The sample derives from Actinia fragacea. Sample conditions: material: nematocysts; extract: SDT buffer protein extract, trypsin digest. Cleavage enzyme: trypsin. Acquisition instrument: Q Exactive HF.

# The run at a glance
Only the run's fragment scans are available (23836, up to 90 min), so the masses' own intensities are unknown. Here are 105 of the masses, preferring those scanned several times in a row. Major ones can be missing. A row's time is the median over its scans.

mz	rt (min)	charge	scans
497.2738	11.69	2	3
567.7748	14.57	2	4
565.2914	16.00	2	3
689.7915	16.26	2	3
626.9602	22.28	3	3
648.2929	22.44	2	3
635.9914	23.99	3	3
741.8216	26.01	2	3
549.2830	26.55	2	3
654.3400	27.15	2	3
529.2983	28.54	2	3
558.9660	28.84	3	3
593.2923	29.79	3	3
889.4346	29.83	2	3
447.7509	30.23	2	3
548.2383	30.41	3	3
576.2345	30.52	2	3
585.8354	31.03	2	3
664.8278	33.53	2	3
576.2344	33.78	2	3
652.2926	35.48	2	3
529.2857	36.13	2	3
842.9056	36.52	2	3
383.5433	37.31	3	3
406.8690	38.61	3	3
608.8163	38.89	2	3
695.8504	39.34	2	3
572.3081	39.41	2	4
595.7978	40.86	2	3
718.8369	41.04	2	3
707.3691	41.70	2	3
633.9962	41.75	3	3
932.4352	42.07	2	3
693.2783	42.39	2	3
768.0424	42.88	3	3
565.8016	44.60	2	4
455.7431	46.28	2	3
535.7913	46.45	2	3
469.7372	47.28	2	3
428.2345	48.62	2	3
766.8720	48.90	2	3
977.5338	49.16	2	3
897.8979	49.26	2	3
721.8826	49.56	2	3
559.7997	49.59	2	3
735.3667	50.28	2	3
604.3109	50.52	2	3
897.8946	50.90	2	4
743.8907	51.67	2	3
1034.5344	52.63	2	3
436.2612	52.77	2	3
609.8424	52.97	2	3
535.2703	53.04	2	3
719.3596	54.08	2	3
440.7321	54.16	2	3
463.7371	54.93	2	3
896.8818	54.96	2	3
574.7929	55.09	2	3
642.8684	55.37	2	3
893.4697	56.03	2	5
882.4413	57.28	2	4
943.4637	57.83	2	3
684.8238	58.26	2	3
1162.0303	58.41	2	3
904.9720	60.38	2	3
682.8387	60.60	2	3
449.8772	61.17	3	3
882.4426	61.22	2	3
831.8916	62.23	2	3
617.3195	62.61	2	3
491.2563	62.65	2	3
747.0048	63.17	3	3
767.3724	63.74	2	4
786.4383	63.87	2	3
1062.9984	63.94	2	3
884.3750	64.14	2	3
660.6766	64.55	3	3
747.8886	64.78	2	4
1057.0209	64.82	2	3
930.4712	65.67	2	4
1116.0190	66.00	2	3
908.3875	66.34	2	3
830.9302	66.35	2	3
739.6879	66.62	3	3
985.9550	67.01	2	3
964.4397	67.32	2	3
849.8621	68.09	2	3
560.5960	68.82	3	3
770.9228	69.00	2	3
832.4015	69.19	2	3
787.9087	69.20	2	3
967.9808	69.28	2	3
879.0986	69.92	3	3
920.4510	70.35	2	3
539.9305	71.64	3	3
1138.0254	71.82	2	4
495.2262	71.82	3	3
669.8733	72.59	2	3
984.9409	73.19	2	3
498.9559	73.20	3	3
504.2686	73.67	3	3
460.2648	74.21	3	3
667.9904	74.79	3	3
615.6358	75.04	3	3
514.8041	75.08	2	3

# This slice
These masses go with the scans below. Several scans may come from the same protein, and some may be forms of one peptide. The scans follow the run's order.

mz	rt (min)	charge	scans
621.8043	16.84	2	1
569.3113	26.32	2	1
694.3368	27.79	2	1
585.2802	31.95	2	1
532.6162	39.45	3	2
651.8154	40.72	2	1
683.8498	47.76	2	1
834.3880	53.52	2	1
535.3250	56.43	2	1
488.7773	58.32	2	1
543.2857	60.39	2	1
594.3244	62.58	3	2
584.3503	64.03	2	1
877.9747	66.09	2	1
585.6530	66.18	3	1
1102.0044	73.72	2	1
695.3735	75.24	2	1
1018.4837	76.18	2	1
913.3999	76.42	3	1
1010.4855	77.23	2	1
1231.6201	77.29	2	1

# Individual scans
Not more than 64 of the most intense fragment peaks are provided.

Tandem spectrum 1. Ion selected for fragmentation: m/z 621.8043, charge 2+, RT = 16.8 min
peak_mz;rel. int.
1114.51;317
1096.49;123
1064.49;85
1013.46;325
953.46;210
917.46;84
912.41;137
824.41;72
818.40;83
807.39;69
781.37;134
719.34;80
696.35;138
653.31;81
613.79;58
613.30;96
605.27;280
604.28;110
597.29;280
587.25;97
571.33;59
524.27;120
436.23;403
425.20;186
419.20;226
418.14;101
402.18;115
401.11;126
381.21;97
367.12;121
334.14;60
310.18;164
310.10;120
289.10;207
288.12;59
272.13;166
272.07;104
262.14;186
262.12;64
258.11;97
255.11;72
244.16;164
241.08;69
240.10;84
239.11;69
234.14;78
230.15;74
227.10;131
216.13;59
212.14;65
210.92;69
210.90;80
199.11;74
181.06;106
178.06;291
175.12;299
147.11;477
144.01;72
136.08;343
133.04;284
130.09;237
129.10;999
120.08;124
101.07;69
Interpreted peaks: 147.11: y1, 262.14: y2, 425.20: y3, 524.27: y4, 653.31: y5, 781.37: y6, 912.41: y7, 1013.46: y8, 1114.51: y9, 230.15: b2, 719.34: b6, 818.40: b7, 1096.49: b9, 129.10: y1-H2O, 130.09: y1-NH3, 212.14: b2-H2O, 334.14: TTM internal, 101.07: imm. Q, 136.08: imm. Y
Peptide call: KTTMQEVYDK (99%)
Protein: Rab GDP dissociation inhibitor (LOC116301660, A0A6P8IIN4, Actinia tenebrosa)

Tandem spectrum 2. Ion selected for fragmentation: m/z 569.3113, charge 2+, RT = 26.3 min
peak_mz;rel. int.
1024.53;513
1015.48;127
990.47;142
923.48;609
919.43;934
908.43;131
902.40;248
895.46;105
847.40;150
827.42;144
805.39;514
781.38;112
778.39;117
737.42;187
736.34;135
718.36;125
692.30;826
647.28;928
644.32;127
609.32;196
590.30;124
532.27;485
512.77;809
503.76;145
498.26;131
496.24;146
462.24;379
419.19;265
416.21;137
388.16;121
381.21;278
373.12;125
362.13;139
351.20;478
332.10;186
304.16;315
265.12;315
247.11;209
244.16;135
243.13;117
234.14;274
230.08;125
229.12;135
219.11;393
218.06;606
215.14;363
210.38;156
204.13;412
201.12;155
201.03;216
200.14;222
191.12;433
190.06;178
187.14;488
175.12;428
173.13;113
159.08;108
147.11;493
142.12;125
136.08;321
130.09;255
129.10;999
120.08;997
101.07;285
Interpreted peaks: 147.11: y1, 234.14: y2, 381.21: y3, 496.24: y4, 609.32: y5, 737.42: y6, 923.48: y8, 462.24: y8^2, 1024.53: y9, 512.77: y9^2, 215.14: b2, 129.10: y1-H2O, 130.09: y1-NH3, 503.76: y9-H2O^2, 187.14: a2, 244.16: a3, 416.21: TGEK internal, 120.08: imm. F
Peptide call: ITGEKLDFSK (99%)
Protein: Rab GDP dissociation inhibitor (LOC116301660, A0A6P8IIN4, Actinia tenebrosa)
Probably co-isolated: GC(cam)NLC(cam)IDRE/2 at m/z 568.75, with 218.06: b2, 304.16: y2, 332.10: b3, 419.19: y3, 532.27: y4, 692.30: y5, 805.39: y6, 919.43: y7

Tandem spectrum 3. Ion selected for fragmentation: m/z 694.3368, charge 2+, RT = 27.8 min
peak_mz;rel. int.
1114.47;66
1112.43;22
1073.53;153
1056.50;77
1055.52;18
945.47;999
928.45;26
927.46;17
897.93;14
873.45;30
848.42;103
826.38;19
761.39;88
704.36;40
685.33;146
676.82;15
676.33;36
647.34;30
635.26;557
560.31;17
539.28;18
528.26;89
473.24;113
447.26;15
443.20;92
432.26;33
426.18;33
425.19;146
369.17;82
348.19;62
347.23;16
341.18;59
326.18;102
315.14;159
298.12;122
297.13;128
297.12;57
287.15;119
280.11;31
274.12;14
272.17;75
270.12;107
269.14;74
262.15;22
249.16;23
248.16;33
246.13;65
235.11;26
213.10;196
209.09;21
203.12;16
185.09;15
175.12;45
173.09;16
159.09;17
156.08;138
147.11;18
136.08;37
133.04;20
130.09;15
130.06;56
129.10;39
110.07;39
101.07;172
Interpreted peaks: 175.12: y1, 262.15: y2, 432.26: y4, 560.31: y5, 647.34: y6, 704.36: y7, 761.39: y8, 848.42: y9, 945.47: y10, 473.24: y10^2, 1073.53: y11, 315.14: b2, 443.20: b3, 927.46: y10-H2O, 928.45: y10-NH3, 1055.52: y11-H2O, 1056.50: y11-NH3, 528.26: y11-H2O^2, 297.13: b2-H2O, 298.12: b2-NH3, 425.19: b3-H2O, 426.18: b3-NH3, 101.07: a1, 287.15: a2, 685.33: precursor-H2O^2, 185.09: PS internal, 159.09: imm. W
Peptide call: QWQPSGGSQGLSR (99%)
Protein: Protein enabled homolog isoform X1 (LOC116299325, A0A6P8I757, Actinia tenebrosa)

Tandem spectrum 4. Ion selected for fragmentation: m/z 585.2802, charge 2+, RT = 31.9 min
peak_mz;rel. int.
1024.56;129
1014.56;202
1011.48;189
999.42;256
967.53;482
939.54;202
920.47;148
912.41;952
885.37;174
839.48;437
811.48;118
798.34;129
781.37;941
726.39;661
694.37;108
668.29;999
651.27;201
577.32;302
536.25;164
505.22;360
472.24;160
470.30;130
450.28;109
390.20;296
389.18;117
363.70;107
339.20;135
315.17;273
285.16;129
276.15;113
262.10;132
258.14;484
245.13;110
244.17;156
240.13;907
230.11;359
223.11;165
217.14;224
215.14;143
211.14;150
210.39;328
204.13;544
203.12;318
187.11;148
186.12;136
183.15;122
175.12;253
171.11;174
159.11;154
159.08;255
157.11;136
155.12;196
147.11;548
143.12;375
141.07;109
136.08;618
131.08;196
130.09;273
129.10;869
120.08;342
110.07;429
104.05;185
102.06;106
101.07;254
Interpreted peaks: 147.11: y1, 276.15: y2, 390.20: y3, 505.22: y4, 668.29: y5, 781.37: y6, 912.41: y7, 1011.48: y8, 159.08: b2, 258.14: b3, 389.18: b4, 129.10: y1-H2O, 130.09: y1-NH3, 141.07: b2-H2O, 240.13: b3-H2O, 131.08: a2, 159.11: SV-CO internal, 187.11: SV internal, 217.14: ML-CO internal, 245.13: ML internal, 102.06: imm. E, 104.05: imm. M, 136.08: imm. Y
Peptide call: ASVMLYDNEK (99%)
Protein: Protein enabled homolog isoform X1 (LOC116299325, A0A6P8I757, Actinia tenebrosa)
Probably co-isolated: RPPVFELQGK/2 at m/z 585.84, with 204.13: y2, 450.28: b4, 726.39: b6, 839.48: b7, 967.53: b8, 1014.56: y9, 1024.56: b9

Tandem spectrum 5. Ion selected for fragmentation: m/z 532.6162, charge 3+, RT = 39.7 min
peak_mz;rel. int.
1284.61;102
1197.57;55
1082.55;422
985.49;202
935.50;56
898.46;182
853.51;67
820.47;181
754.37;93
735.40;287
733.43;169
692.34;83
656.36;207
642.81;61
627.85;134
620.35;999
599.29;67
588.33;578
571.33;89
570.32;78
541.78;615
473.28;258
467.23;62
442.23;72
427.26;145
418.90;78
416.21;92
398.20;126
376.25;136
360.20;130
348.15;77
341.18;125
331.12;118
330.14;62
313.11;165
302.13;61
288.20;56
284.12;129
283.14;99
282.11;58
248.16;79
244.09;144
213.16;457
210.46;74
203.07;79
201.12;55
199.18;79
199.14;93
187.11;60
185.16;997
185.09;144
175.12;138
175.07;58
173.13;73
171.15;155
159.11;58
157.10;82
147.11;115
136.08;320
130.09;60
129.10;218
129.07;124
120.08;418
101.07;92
Interpreted peaks: 147.11: y1, 248.16: y2, 376.25: y3, 588.33: y5, 735.40: y6, 898.46: y7, 985.49: y8, 1082.55: y9, 541.78: y9^2, 1197.57: y10, 599.29: y10^2, 1284.61: y11, 642.81: y11^2, 692.34: y12^2, 213.16: b2, 129.10: y1-H2O, 130.09: y1-NH3, 570.32: y5-H2O, 185.16: a2, 157.10: PS-CO internal, 159.11: VS-CO internal, 171.15: VV-CO internal, 175.07: SD-CO internal, 185.09: PS internal, 187.11: VS internal, 199.14: VV internal, 203.07: SD internal, 284.12: VSD-H2O internal, 302.13: VSD internal, 330.14: PSY-H2O internal, 341.18: PDK internal, 348.15: PSY internal, 442.23: PDKT internal, 120.08: imm. F, 136.08: imm. Y
Peptide call: IVVSDPSYFPDKTK (99%)
Protein: Rab GDP dissociation inhibitor (LOC116301660, A0A6P8IIN4, Actinia tenebrosa)

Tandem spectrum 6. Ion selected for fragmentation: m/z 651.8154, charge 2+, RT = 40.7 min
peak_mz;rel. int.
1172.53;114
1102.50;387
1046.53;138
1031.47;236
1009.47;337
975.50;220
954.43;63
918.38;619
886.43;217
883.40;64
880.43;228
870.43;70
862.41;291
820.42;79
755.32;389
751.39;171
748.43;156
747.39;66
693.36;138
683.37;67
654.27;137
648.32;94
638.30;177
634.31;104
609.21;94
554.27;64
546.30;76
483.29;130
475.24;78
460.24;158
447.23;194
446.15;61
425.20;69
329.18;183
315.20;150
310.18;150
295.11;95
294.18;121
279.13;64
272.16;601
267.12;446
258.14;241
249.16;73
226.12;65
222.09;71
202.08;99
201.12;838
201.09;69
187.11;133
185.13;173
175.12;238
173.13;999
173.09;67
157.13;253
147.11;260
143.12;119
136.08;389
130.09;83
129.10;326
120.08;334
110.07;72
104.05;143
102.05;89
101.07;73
Interpreted peaks: 147.11: y1, 310.18: y2, 425.20: y3, 654.27: y5, 755.32: y6, 918.38: y7, 1031.47: y8, 1102.50: y9, 201.12: b2, 272.16: b3, 129.10: y1-H2O, 130.09: y1-NH3, 173.13: a2, 157.13: LA-CO internal, 185.13: LA internal, 446.15: TNDD internal, 136.08: imm. Y
Peptide call: SLALYTNDDYK (99%)
Protein: Rab GDP dissociation inhibitor (LOC116301660, A0A6P8IIN4, Actinia tenebrosa)

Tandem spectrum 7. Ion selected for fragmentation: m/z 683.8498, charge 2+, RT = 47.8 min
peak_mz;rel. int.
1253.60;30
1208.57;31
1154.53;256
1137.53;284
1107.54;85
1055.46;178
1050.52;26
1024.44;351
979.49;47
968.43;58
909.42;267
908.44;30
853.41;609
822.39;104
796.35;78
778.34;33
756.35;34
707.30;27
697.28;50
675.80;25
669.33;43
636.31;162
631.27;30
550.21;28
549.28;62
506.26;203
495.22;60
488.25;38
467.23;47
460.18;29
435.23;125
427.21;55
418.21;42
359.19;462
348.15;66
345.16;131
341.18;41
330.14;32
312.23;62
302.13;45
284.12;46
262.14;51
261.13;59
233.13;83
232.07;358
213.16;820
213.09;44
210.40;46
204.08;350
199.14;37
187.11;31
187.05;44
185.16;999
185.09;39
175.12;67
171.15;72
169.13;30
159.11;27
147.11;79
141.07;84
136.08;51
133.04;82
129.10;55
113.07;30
Relative to scan 5, this peptide measures about 229.14 Da lighter. The peaks in common include that scan's b2 and y1. Shifted by that mass: that scan's y5 to 359.19 (y3 here), y6 to 506.26 (y4 here), y7 to 669.33 (y5 here), y8 to 756.35 (y6 here), y9 to 853.41 (y7 here).
Interpreted peaks: 147.11: y1, 262.14: y2, 359.19: y3, 506.26: y4, 669.33: y5, 756.35: y6, 853.41: y7, 427.21: y7^2, 968.43: y8, 1055.46: y9, 1154.53: y10, 1253.60: y11, 213.16: b2, 312.23: b3, 129.10: y1-H2O, 341.18: y3-H2O, 488.25: y4-H2O, 418.21: y7-H2O^2, 185.16: a2, 159.11: VS-CO internal, 171.15: VV-CO internal, 185.09: PS internal, 187.11: VS internal, 199.14: VV internal, 213.09: DP internal, 284.12: VSD-H2O internal, 302.13: VSD internal, 330.14: PSY-H2O internal, 348.15: PSY internal, 495.22: PSYF internal, 707.30: PSYFPD internal, 136.08: imm. Y
Peptide call: IVVSDPSYFPDK (99%)
Protein: Rab GDP dissociation inhibitor (LOC116301660, A0A6P8IIN4, Actinia tenebrosa)
Probably co-isolated: M(ox)LGAAEESQLFR/2 at m/z 684.33, with 175.12: y1, 261.13: b2, 908.44: y7, 979.49: y8, 1050.52: y9, 1107.54: y10

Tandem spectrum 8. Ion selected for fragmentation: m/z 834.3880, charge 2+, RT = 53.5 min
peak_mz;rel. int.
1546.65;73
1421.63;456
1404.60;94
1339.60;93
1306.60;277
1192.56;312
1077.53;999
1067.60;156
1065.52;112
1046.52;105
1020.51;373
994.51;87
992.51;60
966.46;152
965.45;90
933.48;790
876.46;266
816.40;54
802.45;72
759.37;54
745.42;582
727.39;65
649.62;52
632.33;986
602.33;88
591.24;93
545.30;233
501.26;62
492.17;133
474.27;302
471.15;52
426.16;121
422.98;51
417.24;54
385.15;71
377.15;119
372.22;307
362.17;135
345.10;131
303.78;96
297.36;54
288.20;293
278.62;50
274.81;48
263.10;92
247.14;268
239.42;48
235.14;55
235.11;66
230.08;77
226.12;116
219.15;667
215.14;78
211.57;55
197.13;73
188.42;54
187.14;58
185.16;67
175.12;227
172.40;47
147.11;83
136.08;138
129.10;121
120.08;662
Interpreted peaks: 175.12: y1, 288.20: y2, 417.24: y3, 474.27: y4, 545.30: y5, 632.33: y6, 745.42: y7, 876.46: y8, 933.48: y9, 1020.51: y10, 1077.53: y11, 1192.56: y12, 1306.60: y13, 1421.63: y14, 247.14: b2, 362.17: b3, 591.24: b5, 1404.60: y14-NH3, 219.15: a2, 230.08: DN internal, 235.11: FD-CO internal, 263.10: FD internal, 345.10: DND internal, 377.15: FDN internal, 492.17: FDND internal, 120.08: imm. F
Peptide call: VFDNDGSGMISAGELR (99%)
Protein: Myosin-2 essential light chain-like (LOC116290646, A0A6P8HLU3, Actinia tenebrosa)

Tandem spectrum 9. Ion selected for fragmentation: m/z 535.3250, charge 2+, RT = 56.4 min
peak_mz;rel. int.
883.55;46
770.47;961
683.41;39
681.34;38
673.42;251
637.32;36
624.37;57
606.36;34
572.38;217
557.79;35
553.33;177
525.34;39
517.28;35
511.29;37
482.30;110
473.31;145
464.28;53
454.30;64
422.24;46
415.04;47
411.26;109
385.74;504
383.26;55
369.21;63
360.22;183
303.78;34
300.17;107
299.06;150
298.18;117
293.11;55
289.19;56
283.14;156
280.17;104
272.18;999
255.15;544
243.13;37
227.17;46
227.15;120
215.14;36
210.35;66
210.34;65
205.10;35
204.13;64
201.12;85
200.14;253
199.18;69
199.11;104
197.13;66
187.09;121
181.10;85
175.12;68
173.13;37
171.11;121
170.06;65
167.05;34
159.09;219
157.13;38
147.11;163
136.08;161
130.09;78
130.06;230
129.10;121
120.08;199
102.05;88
Interpreted peaks: 147.11: y1, 289.19: y3, 360.22: y4, 473.31: y5, 572.38: y6, 673.42: y7, 770.47: y8, 385.74: y8^2, 883.55: y9, 300.17: b2, 129.10: y1-H2O, 130.09: y1-NH3, 201.12: y2-NH3, 272.18: a2, 171.11: PT-CO internal, 181.10: PT-H2O internal, 199.11: PT internal, 280.17: PTV-H2O internal, 298.18: PTV internal, 411.26: LPTV internal, 482.30: PTVIA internal, 553.33: PTVIAA internal, 159.09: imm. W
Peptide call: WLPTVIAAAK (99%)
Protein: Ubiquitin-like modifier-activating enzyme ATG7 (LOC116286657, A0A6P8H049, Actinia tenebrosa)

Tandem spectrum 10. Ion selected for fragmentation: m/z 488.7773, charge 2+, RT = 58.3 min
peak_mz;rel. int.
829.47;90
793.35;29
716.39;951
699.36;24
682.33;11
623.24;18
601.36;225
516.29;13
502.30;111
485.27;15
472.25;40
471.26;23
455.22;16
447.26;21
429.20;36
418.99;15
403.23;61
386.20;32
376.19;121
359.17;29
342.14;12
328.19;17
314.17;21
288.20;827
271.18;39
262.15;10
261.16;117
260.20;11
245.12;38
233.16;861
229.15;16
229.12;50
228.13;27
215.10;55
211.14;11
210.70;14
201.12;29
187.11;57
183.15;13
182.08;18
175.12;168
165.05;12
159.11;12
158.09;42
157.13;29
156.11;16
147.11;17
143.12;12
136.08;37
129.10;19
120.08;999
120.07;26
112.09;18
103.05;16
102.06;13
Interpreted peaks: 175.12: y1, 288.20: y2, 403.23: y3, 502.30: y4, 601.36: y5, 716.39: y6, 829.47: y7, 261.16: b2, 376.19: b3, 158.09: y1-NH3, 271.18: y2-NH3, 386.20: y3-NH3, 485.27: y4-NH3, 699.36: y6-NH3, 233.16: a2, 187.11: DV-CO internal, 201.12: ID-CO internal, 215.10: DV internal, 229.12: ID internal, 314.17: DVV internal, 328.19: IDV internal, 429.20: DVVD internal, 112.09: imm. R-NH3, 120.08: imm. F
Peptide call: FIDVVDLR (99%)
Protein: Rab GDP dissociation inhibitor (LOC116301660, A0A6P8IIN4, Actinia tenebrosa)

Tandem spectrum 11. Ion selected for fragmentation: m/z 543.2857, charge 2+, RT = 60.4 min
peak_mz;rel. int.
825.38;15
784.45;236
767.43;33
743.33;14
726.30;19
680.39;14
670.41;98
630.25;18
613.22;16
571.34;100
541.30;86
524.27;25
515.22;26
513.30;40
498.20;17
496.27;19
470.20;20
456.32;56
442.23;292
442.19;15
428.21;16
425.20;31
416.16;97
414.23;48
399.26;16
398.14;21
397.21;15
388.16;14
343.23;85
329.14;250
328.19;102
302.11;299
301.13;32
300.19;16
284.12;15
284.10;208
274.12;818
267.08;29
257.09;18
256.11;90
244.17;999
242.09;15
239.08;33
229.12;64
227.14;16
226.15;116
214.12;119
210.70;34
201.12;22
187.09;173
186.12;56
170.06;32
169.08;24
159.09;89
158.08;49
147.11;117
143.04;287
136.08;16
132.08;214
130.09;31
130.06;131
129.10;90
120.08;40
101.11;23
Interpreted peaks: 147.11: y1, 244.17: y2, 343.23: y3, 456.32: y4, 571.34: y5, 670.41: y6, 784.45: y7, 302.11: b2, 416.16: b3, 515.22: b4, 630.25: b5, 129.10: y1-H2O, 130.09: y1-NH3, 226.15: y2-H2O, 227.14: y2-NH3, 767.43: y7-NH3, 284.10: b2-H2O, 398.14: b3-H2O, 498.20: b4-NH3, 613.22: b5-NH3, 726.30: b6-NH3, 825.38: b7-NH3, 274.12: a2, 388.16: a3, 186.12: NV-CO internal, 201.12: DL-CO internal, 214.12: NV internal, 229.12: DL internal, 301.13: WN internal, 328.19: VDL internal, 329.14: NVD internal, 442.23: NVDL internal, 101.11: imm. K, 159.09: imm. W
Peptide call: DWNVDLVPK (98%)
Protein: Rab GDP dissociation inhibitor (LOC116301660, A0A6P8IIN4, Actinia tenebrosa)

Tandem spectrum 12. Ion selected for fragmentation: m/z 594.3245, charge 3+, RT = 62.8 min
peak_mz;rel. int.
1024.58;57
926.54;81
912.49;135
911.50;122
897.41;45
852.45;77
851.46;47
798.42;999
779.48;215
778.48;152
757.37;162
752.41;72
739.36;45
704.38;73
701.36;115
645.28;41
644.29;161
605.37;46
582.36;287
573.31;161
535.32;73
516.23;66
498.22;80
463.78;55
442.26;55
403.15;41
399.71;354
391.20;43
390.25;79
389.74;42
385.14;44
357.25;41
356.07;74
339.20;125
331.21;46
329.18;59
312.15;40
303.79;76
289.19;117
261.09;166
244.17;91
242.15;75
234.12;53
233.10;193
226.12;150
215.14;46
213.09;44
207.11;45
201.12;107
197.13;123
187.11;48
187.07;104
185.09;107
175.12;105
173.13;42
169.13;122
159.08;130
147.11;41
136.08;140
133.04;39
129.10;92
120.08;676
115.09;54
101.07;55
Interpreted peaks: 175.12: y1, 331.21: y3, 573.31: y5, 701.36: y6, 798.42: y7, 399.71: y7^2, 911.50: y8, 1024.58: y9, 187.07: b2, 403.15: b4, 516.23: b5, 644.29: b6, 757.37: b7, 391.20: y7-NH3^2, 385.14: b4-H2O, 498.22: b5-H2O, 739.36: b7-H2O, 852.45: b8-H2O, 159.08: a2, 329.18: SLQ internal, 339.20: IPQ internal, 442.26: SLQI internal, 101.07: imm. Q
Peptide call: DAESLQIIIPQNQVGR (99%)
Protein: Rab GDP dissociation inhibitor (LOC116301660, A0A6P8IIN4, Actinia tenebrosa)

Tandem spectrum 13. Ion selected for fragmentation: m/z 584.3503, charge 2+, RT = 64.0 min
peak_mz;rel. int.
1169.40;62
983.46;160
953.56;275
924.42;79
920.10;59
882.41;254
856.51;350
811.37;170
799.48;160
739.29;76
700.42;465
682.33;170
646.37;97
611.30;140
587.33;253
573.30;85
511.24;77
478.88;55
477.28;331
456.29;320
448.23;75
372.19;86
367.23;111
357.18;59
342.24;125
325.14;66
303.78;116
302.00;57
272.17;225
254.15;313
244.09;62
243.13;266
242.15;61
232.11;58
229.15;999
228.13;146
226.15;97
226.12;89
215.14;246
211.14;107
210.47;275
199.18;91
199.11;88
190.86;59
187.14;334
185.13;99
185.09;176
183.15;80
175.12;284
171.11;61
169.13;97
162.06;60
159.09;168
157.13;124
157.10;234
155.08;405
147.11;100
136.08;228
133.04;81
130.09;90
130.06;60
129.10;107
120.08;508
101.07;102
Interpreted peaks: 175.12: y1, 456.29: y4, 587.33: y5, 700.42: y6, 799.48: y7, 856.51: y8, 953.56: y9, 477.28: y9^2, 215.14: b2, 187.14: a2, 254.15: PGV internal, 367.23: IPGV internal
Peptide call: TIPGVLMPLAR (99%)
Protein: dihydroxy-acid dehydratase (LOC116304635, A0A6P8IVZ7, Actinia tenebrosa)

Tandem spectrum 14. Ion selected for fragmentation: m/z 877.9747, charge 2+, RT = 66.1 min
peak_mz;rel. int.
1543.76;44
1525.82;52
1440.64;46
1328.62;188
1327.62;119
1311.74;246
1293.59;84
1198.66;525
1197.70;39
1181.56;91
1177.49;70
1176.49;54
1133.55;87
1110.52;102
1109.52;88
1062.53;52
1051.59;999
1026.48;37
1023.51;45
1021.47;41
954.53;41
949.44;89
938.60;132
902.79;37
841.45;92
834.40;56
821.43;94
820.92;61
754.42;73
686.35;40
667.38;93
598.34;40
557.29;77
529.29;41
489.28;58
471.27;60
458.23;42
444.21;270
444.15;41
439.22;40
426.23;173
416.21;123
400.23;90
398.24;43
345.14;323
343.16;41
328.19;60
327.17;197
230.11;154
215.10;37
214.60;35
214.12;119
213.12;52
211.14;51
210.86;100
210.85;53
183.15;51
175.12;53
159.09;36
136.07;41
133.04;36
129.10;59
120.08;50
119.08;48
Interpreted peaks: 175.12: y1, 400.23: y4, 471.27: y5, 667.38: y7, 754.42: y8, 841.45: y9, 954.53: y10, 1051.59: y11, 1198.66: y12, 1311.74: y13, 1525.82: y15, 230.11: b2, 345.14: b3, 444.21: b4, 557.29: b5, 686.35: b6-H2O, 416.21: a4, 529.29: a5, 183.15: PL-CO internal, 211.14: PL internal, 215.10: DV internal, 328.19: DVI internal, 343.16: QDV internal, 120.08: imm. F
Peptide call: TQDVIFPLSSPVAPAGR (99%)
Protein: dihydroxy-acid dehydratase (LOC116304635, A0A6P8IVZ7, Actinia tenebrosa)

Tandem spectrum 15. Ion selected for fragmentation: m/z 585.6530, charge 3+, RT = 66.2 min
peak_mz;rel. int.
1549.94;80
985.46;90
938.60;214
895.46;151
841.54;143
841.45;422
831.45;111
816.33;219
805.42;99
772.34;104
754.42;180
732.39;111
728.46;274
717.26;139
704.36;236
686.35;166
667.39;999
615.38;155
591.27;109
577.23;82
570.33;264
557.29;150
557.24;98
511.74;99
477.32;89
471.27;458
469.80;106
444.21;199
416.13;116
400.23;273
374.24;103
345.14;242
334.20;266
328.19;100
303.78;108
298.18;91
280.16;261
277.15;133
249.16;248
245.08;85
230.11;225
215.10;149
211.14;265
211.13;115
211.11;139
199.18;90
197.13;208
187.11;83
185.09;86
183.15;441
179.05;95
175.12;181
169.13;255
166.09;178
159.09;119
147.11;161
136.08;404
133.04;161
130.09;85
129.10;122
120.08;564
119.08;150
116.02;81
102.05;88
Same neutral mass as scan 14, in a different charge state and at about the same time. Shared peaks include scan 14's b4, b5, y1, y4, y5, y7, y8 and y9.
Interpreted peaks: 175.12: y1, 400.23: y4, 471.27: y5, 570.33: y6, 667.39: y7, 334.20: y7^2, 754.42: y8, 841.45: y9, 230.11: b2, 345.14: b3, 444.21: b4, 557.29: b5, 704.36: b6, 277.15: y6-NH3^2, 686.35: b6-H2O, 169.13: PV-CO internal, 183.15: PL-CO internal, 185.09: SP internal, 187.11: DV-CO internal, 197.13: PV internal, 211.14: PL internal, 215.10: DV internal, 280.16: PLS-H2O internal, 298.18: PLS internal, 328.19: DVI internal, 120.08: imm. F
Peptide call: TQDVIFPLSSPVAPAGR (99%)
Protein: dihydroxy-acid dehydratase (LOC116304635, A0A6P8IVZ7, Actinia tenebrosa)

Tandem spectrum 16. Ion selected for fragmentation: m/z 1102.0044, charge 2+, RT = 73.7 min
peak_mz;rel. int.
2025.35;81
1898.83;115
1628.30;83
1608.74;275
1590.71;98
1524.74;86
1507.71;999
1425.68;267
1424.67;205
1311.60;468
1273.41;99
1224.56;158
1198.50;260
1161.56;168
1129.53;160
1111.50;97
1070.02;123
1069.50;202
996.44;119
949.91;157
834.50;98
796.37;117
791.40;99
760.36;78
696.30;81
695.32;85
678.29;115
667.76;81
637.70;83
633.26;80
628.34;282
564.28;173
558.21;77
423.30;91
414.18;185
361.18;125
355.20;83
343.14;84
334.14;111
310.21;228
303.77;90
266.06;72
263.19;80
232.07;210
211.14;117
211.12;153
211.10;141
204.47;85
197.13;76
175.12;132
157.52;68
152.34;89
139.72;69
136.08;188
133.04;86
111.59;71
Interpreted peaks: 564.28: y6, 695.32: y7, 796.37: y8, 996.44: y10, 1198.50: y12, 1311.60: y13, 1507.71: y15, 1608.74: y16, 232.07: b2, 696.30: b6, 414.18: b4-H2O, 678.29: b6-H2O, 310.21: PVI internal, 133.04: imm. C(cam), 136.08: imm. Y
Peptide call: AC(cam)LSYTPVISDAETMGTAGMK (90%)
Protein: dihydroxy-acid dehydratase (LOC116304635, A0A6P8IVZ7, Actinia tenebrosa)
Probably co-isolated: DLYANTVLSGGSTMYPGIADR/2 at m/z 1101.03, with 175.12: y1, 361.18: y3, 628.34: y6, 791.40: y7, 1224.56: y12

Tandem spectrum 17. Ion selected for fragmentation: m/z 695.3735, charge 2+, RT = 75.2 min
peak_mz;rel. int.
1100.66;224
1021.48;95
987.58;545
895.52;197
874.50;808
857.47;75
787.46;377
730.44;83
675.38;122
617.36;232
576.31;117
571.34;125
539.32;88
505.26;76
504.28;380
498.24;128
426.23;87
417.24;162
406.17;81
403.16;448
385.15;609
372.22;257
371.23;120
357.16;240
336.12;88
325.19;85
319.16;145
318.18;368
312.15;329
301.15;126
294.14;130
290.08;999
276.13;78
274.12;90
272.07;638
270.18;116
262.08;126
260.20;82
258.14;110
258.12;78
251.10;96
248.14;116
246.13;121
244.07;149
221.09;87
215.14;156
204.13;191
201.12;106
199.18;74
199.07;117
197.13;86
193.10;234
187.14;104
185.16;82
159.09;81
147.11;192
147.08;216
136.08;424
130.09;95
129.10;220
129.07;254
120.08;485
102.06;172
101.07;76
Interpreted peaks: 147.11: y1, 204.13: y2, 318.18: y3, 417.24: y4, 504.28: y5, 617.36: y6, 730.44: y7, 787.46: y8, 874.50: y9, 987.58: y10, 1100.66: y11, 290.08: b2, 403.16: b3, 129.10: y1-H2O, 130.09: y1-NH3, 301.15: y3-NH3, 857.47: y9-NH3, 272.07: b2-H2O, 385.15: b3-H2O, 498.24: b4-H2O, 102.06: a1, 262.08: a2, 201.12: LS internal, 246.13: C(cam)I-CO internal, 258.14: LSG internal, 274.12: C(cam)I internal, 371.23: ILSG internal
Peptide call: EC(cam)ILSGLLSVNGK (99%)
Protein: Rab GDP dissociation inhibitor (LOC116301660, A0A6P8IIN4, Actinia tenebrosa)

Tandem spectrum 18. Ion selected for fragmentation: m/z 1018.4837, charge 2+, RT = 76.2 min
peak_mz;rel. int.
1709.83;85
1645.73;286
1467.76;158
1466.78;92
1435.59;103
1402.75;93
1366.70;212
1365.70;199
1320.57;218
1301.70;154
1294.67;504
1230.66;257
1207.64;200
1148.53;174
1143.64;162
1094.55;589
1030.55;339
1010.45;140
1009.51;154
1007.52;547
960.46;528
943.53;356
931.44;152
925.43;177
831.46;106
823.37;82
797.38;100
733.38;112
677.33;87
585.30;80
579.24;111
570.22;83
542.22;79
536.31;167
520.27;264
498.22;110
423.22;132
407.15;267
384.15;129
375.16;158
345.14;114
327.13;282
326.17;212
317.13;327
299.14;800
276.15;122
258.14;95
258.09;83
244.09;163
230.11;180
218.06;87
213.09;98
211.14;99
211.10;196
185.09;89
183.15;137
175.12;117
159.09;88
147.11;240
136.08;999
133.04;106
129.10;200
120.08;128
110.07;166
Interpreted peaks: 147.11: y1, 276.15: y2, 423.22: y3, 536.31: y4, 797.38: y6, 1007.52: y8, 1094.55: y9, 1207.64: y10, 1294.67: y11, 1365.70: y12, 1709.83: y16, 327.13: b2, 384.15: b3, 570.22: b5, 129.10: y1-H2O, 258.14: y2-H2O, 733.38: y6-CH4SO, 943.53: y8-CH4SO, 1030.55: y9-CH4SO, 1143.64: y10-CH4SO, 1230.66: y11-CH4SO, 1301.70: y12-CH4SO, 1402.75: y13-CH4SO, 299.14: a2, 542.22: a5, 183.15: PL-CO internal, 185.09: SP internal, 211.14: PL internal, 244.09: GGE internal, 345.14: GGET internal, 407.15: YGGE internal, 585.30: PLNM(ox)L internal, 120.08: imm. F, 136.08: imm. Y, 1366.70: y12 iso1
Peptide call: YYGGETASLSPLNM(ox)LFEK (99%)
Protein: Rab GDP dissociation inhibitor (LOC116301660, A0A6P8IIN4, Actinia tenebrosa)

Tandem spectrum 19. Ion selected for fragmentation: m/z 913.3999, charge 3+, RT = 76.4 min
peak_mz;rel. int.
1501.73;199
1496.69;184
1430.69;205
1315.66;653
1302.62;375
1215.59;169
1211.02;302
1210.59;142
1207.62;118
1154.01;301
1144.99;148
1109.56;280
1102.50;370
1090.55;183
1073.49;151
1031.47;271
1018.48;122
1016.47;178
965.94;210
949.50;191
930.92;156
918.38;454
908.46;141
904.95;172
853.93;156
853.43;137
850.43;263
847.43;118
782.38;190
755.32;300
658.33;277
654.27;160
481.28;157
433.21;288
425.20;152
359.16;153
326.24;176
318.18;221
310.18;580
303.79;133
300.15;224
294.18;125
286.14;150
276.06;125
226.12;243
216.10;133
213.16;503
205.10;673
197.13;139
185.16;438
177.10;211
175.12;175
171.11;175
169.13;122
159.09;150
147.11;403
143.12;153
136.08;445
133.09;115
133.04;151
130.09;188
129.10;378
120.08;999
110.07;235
Relative to scan 6, the neutral mass is about 1435.56 Da heavier. Recurring here: scan 6's y1, y2, y3, y5, y6, y7, y8 and y9.
Interpreted peaks: 147.11: y1, 310.18: y2, 425.20: y3, 654.27: y5, 755.32: y6, 918.38: y7, 1031.47: y8, 1102.50: y9, 1215.59: y10, 1302.62: y11, 1496.69: y13, 965.94: y17^2, 1016.47: y18^2, 1073.49: y19^2, 1211.02: y21^2, 205.10: b2, 318.18: b3, 433.21: b4, 129.10: y1-H2O, 130.09: y1-NH3, 1144.99: y20-NH3^2, 177.10: a2, 143.12: GL-CO internal, 171.11: GL internal, 216.10: NT internal, 276.06: DC(cam) internal, 286.14: GLD internal, 110.07: imm. H, 120.08: imm. F, 133.04: imm. C(cam), 136.08: imm. Y
Peptide call: FGLDC(cam)NTADFTGHSLALYTNDDYK (90%)
Protein: Rab GDP dissociation inhibitor (LOC116301660, A0A6P8IIN4, Actinia tenebrosa)

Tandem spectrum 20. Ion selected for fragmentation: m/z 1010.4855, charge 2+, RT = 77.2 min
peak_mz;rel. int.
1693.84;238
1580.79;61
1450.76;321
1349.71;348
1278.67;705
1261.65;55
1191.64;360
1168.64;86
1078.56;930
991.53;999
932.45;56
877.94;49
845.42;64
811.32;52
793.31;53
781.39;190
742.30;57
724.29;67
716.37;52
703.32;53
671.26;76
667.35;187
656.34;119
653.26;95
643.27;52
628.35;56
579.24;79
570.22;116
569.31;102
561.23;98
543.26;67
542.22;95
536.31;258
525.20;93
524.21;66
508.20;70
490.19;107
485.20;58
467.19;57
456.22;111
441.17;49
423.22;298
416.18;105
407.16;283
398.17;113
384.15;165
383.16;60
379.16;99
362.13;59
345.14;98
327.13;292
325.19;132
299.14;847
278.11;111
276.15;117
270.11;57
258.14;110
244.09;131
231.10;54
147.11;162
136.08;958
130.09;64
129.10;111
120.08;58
Compared with scan 18, this peptide measures about 16.00 Da lighter. The peaks in common include that scan's b2, b3, b5, y1, y2, y3 and y4. Shifted by that mass: scan 18's y6 to 781.39, y8 to 991.53, y9 to 1078.56, y10 to 1191.64, y11 to 1278.67.
Interpreted peaks: 147.11: y1, 276.15: y2, 423.22: y3, 536.31: y4, 667.35: y5, 781.39: y6, 991.53: y8, 1078.56: y9, 1191.64: y10, 1278.67: y11, 1349.71: y12, 1450.76: y13, 1693.84: y16, 327.13: b2, 384.15: b3, 441.17: b4, 570.22: b5, 671.26: b6, 742.30: b7, 129.10: y1-H2O, 130.09: y1-NH3, 258.14: y2-H2O, 1261.65: y11-NH3, 653.26: b6-H2O, 724.29: b7-H2O, 811.32: b8-H2O, 299.14: a2, 542.22: a5, 643.27: a6, 231.10: ET internal, 244.09: GGE internal, 278.11: YGG internal, 325.19: PLN internal, 345.14: GGET internal, 407.16: YGGE internal, 456.22: PLNM internal, 569.31: PLNML internal, 716.37: PLNMLF internal, 120.08: imm. F, 136.08: imm. Y
Peptide call: YYGGETASLSPLNMLFEK (90%)
Protein: Rab GDP dissociation inhibitor (LOC116301660, A0A6P8IIN4, Actinia tenebrosa)

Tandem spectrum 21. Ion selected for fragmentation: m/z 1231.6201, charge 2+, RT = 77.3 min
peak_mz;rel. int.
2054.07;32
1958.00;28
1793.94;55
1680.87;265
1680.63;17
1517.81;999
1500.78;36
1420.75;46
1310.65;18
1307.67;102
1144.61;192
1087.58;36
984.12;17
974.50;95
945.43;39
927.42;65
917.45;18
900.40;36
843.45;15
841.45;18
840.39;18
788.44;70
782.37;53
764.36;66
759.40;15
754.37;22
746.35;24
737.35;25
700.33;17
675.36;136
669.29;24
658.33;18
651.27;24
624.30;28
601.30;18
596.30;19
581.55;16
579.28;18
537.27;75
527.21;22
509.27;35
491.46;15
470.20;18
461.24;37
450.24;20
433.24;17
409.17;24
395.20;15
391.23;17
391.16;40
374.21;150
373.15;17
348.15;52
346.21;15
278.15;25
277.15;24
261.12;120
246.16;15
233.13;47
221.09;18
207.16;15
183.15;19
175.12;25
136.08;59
Interpreted peaks: 175.12: y1, 246.16: y2, 450.24: y4, 675.36: y6, 788.44: y7, 974.50: y9, 1087.58: y10, 1144.61: y11, 1307.67: y12, 1420.75: y13, 1517.81: y14, 759.40: y14^2, 1680.87: y15, 1793.94: y16, 2054.07: y18, 221.09: b2, 409.17: b4, 669.29: b6, 782.37: b7, 945.43: b8, 658.33: y6-NH3, 1500.78: y14-NH3, 391.16: b4-H2O, 651.27: b6-H2O, 764.36: b7-H2O, 927.42: b8-H2O, 754.37: a7, 233.13: PY-CO internal, 261.12: PY internal, 277.15: YL internal, 348.15: SPY internal, 374.21: PYL internal, 461.24: SPYL internal, 537.27: PYLY internal, 136.08: imm. Y
Peptide call: YGTSPYLYPLYGLGELPQGFAR (99%)
Protein: Rab GDP dissociation inhibitor (LOC116301660, A0A6P8IIN4, Actinia tenebrosa)

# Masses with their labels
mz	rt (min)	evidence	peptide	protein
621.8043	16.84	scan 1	KTTMQEVYDK	Rab GDP dissociation inhibitor (A0A6P8IIN4)
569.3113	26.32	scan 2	ITGEKLDFSK	Rab GDP dissociation inhibitor (A0A6P8IIN4)
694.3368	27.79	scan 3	QWQPSGGSQGLSR	Protein enabled homolog isoform X1 (A0A6P8I757)
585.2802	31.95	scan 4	ASVMLYDNEK	Protein enabled homolog isoform X1 (A0A6P8I757)
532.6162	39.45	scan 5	IVVSDPSYFPDKTK	Rab GDP dissociation inhibitor (A0A6P8IIN4)
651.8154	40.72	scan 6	SLALYTNDDYK	Rab GDP dissociation inhibitor (A0A6P8IIN4)
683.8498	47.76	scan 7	IVVSDPSYFPDK	Rab GDP dissociation inhibitor (A0A6P8IIN4)
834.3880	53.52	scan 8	VFDNDGSGMISAGELR	Myosin-2 essential light chain-like (A0A6P8HLU3)
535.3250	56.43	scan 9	WLPTVIAAAK	Ubiquitin-like modifier-activating enzyme ATG7 (A0A6P8H049)
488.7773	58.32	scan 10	FIDVVDLR	Rab GDP dissociation inhibitor (A0A6P8IIN4)
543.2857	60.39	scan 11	DWNVDLVPK	Rab GDP dissociation inhibitor (A0A6P8IIN4)
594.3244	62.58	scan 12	DAESLQIIIPQNQVGR	Rab GDP dissociation inhibitor (A0A6P8IIN4)
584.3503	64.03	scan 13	TIPGVLMPLAR	dihydroxy-acid dehydratase (A0A6P8IVZ7)
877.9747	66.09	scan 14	TQDVIFPLSSPVAPAGR	dihydroxy-acid dehydratase (A0A6P8IVZ7)
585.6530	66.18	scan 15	TQDVIFPLSSPVAPAGR	dihydroxy-acid dehydratase (A0A6P8IVZ7)
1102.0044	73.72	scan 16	AC(cam)LSYTPVISDAETMGTAGMK	dihydroxy-acid dehydratase (A0A6P8IVZ7)
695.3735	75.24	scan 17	EC(cam)ILSGLLSVNGK	Rab GDP dissociation inhibitor (A0A6P8IIN4)
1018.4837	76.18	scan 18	YYGGETASLSPLNM(ox)LFEK	Rab GDP dissociation inhibitor (A0A6P8IIN4)
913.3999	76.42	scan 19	FGLDC(cam)NTADFTGHSLALYTNDDYK	Rab GDP dissociation inhibitor (A0A6P8IIN4)
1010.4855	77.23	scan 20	YYGGETASLSPLNMLFEK	Rab GDP dissociation inhibitor (A0A6P8IIN4)
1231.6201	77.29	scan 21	YGTSPYLYPLYGLGELPQGFAR	Rab GDP dissociation inhibitor (A0A6P8IIN4)

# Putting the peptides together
- Scans 1, 2, 5, 6, 7, 10, 11, 12, 17, 18, 19, 20 and 21: 12 peptides of Rab GDP dissociation inhibitor (LOC116301660, A0A6P8IIN4, Actinia tenebrosa). These scans cover residues 16-28, 38-55, 70-78, 164-197, 218-239, 279-292, 313-328, 380-387 and 424-433 of its 442 residues.
- Scans 3 and 4: 2 peptides of Protein enabled homolog isoform X1 (LOC116299325, A0A6P8I757, Actinia tenebrosa). These scans cover residues 11-20 and 22-34 of its 432 residues.
- Scans 13, 14, 15 and 16: 3 peptides of dihydroxy-acid dehydratase (LOC116304635, A0A6P8IVZ7, Actinia tenebrosa). These scans cover residues 60-80, 114-124 and 359-375 of its 554 residues.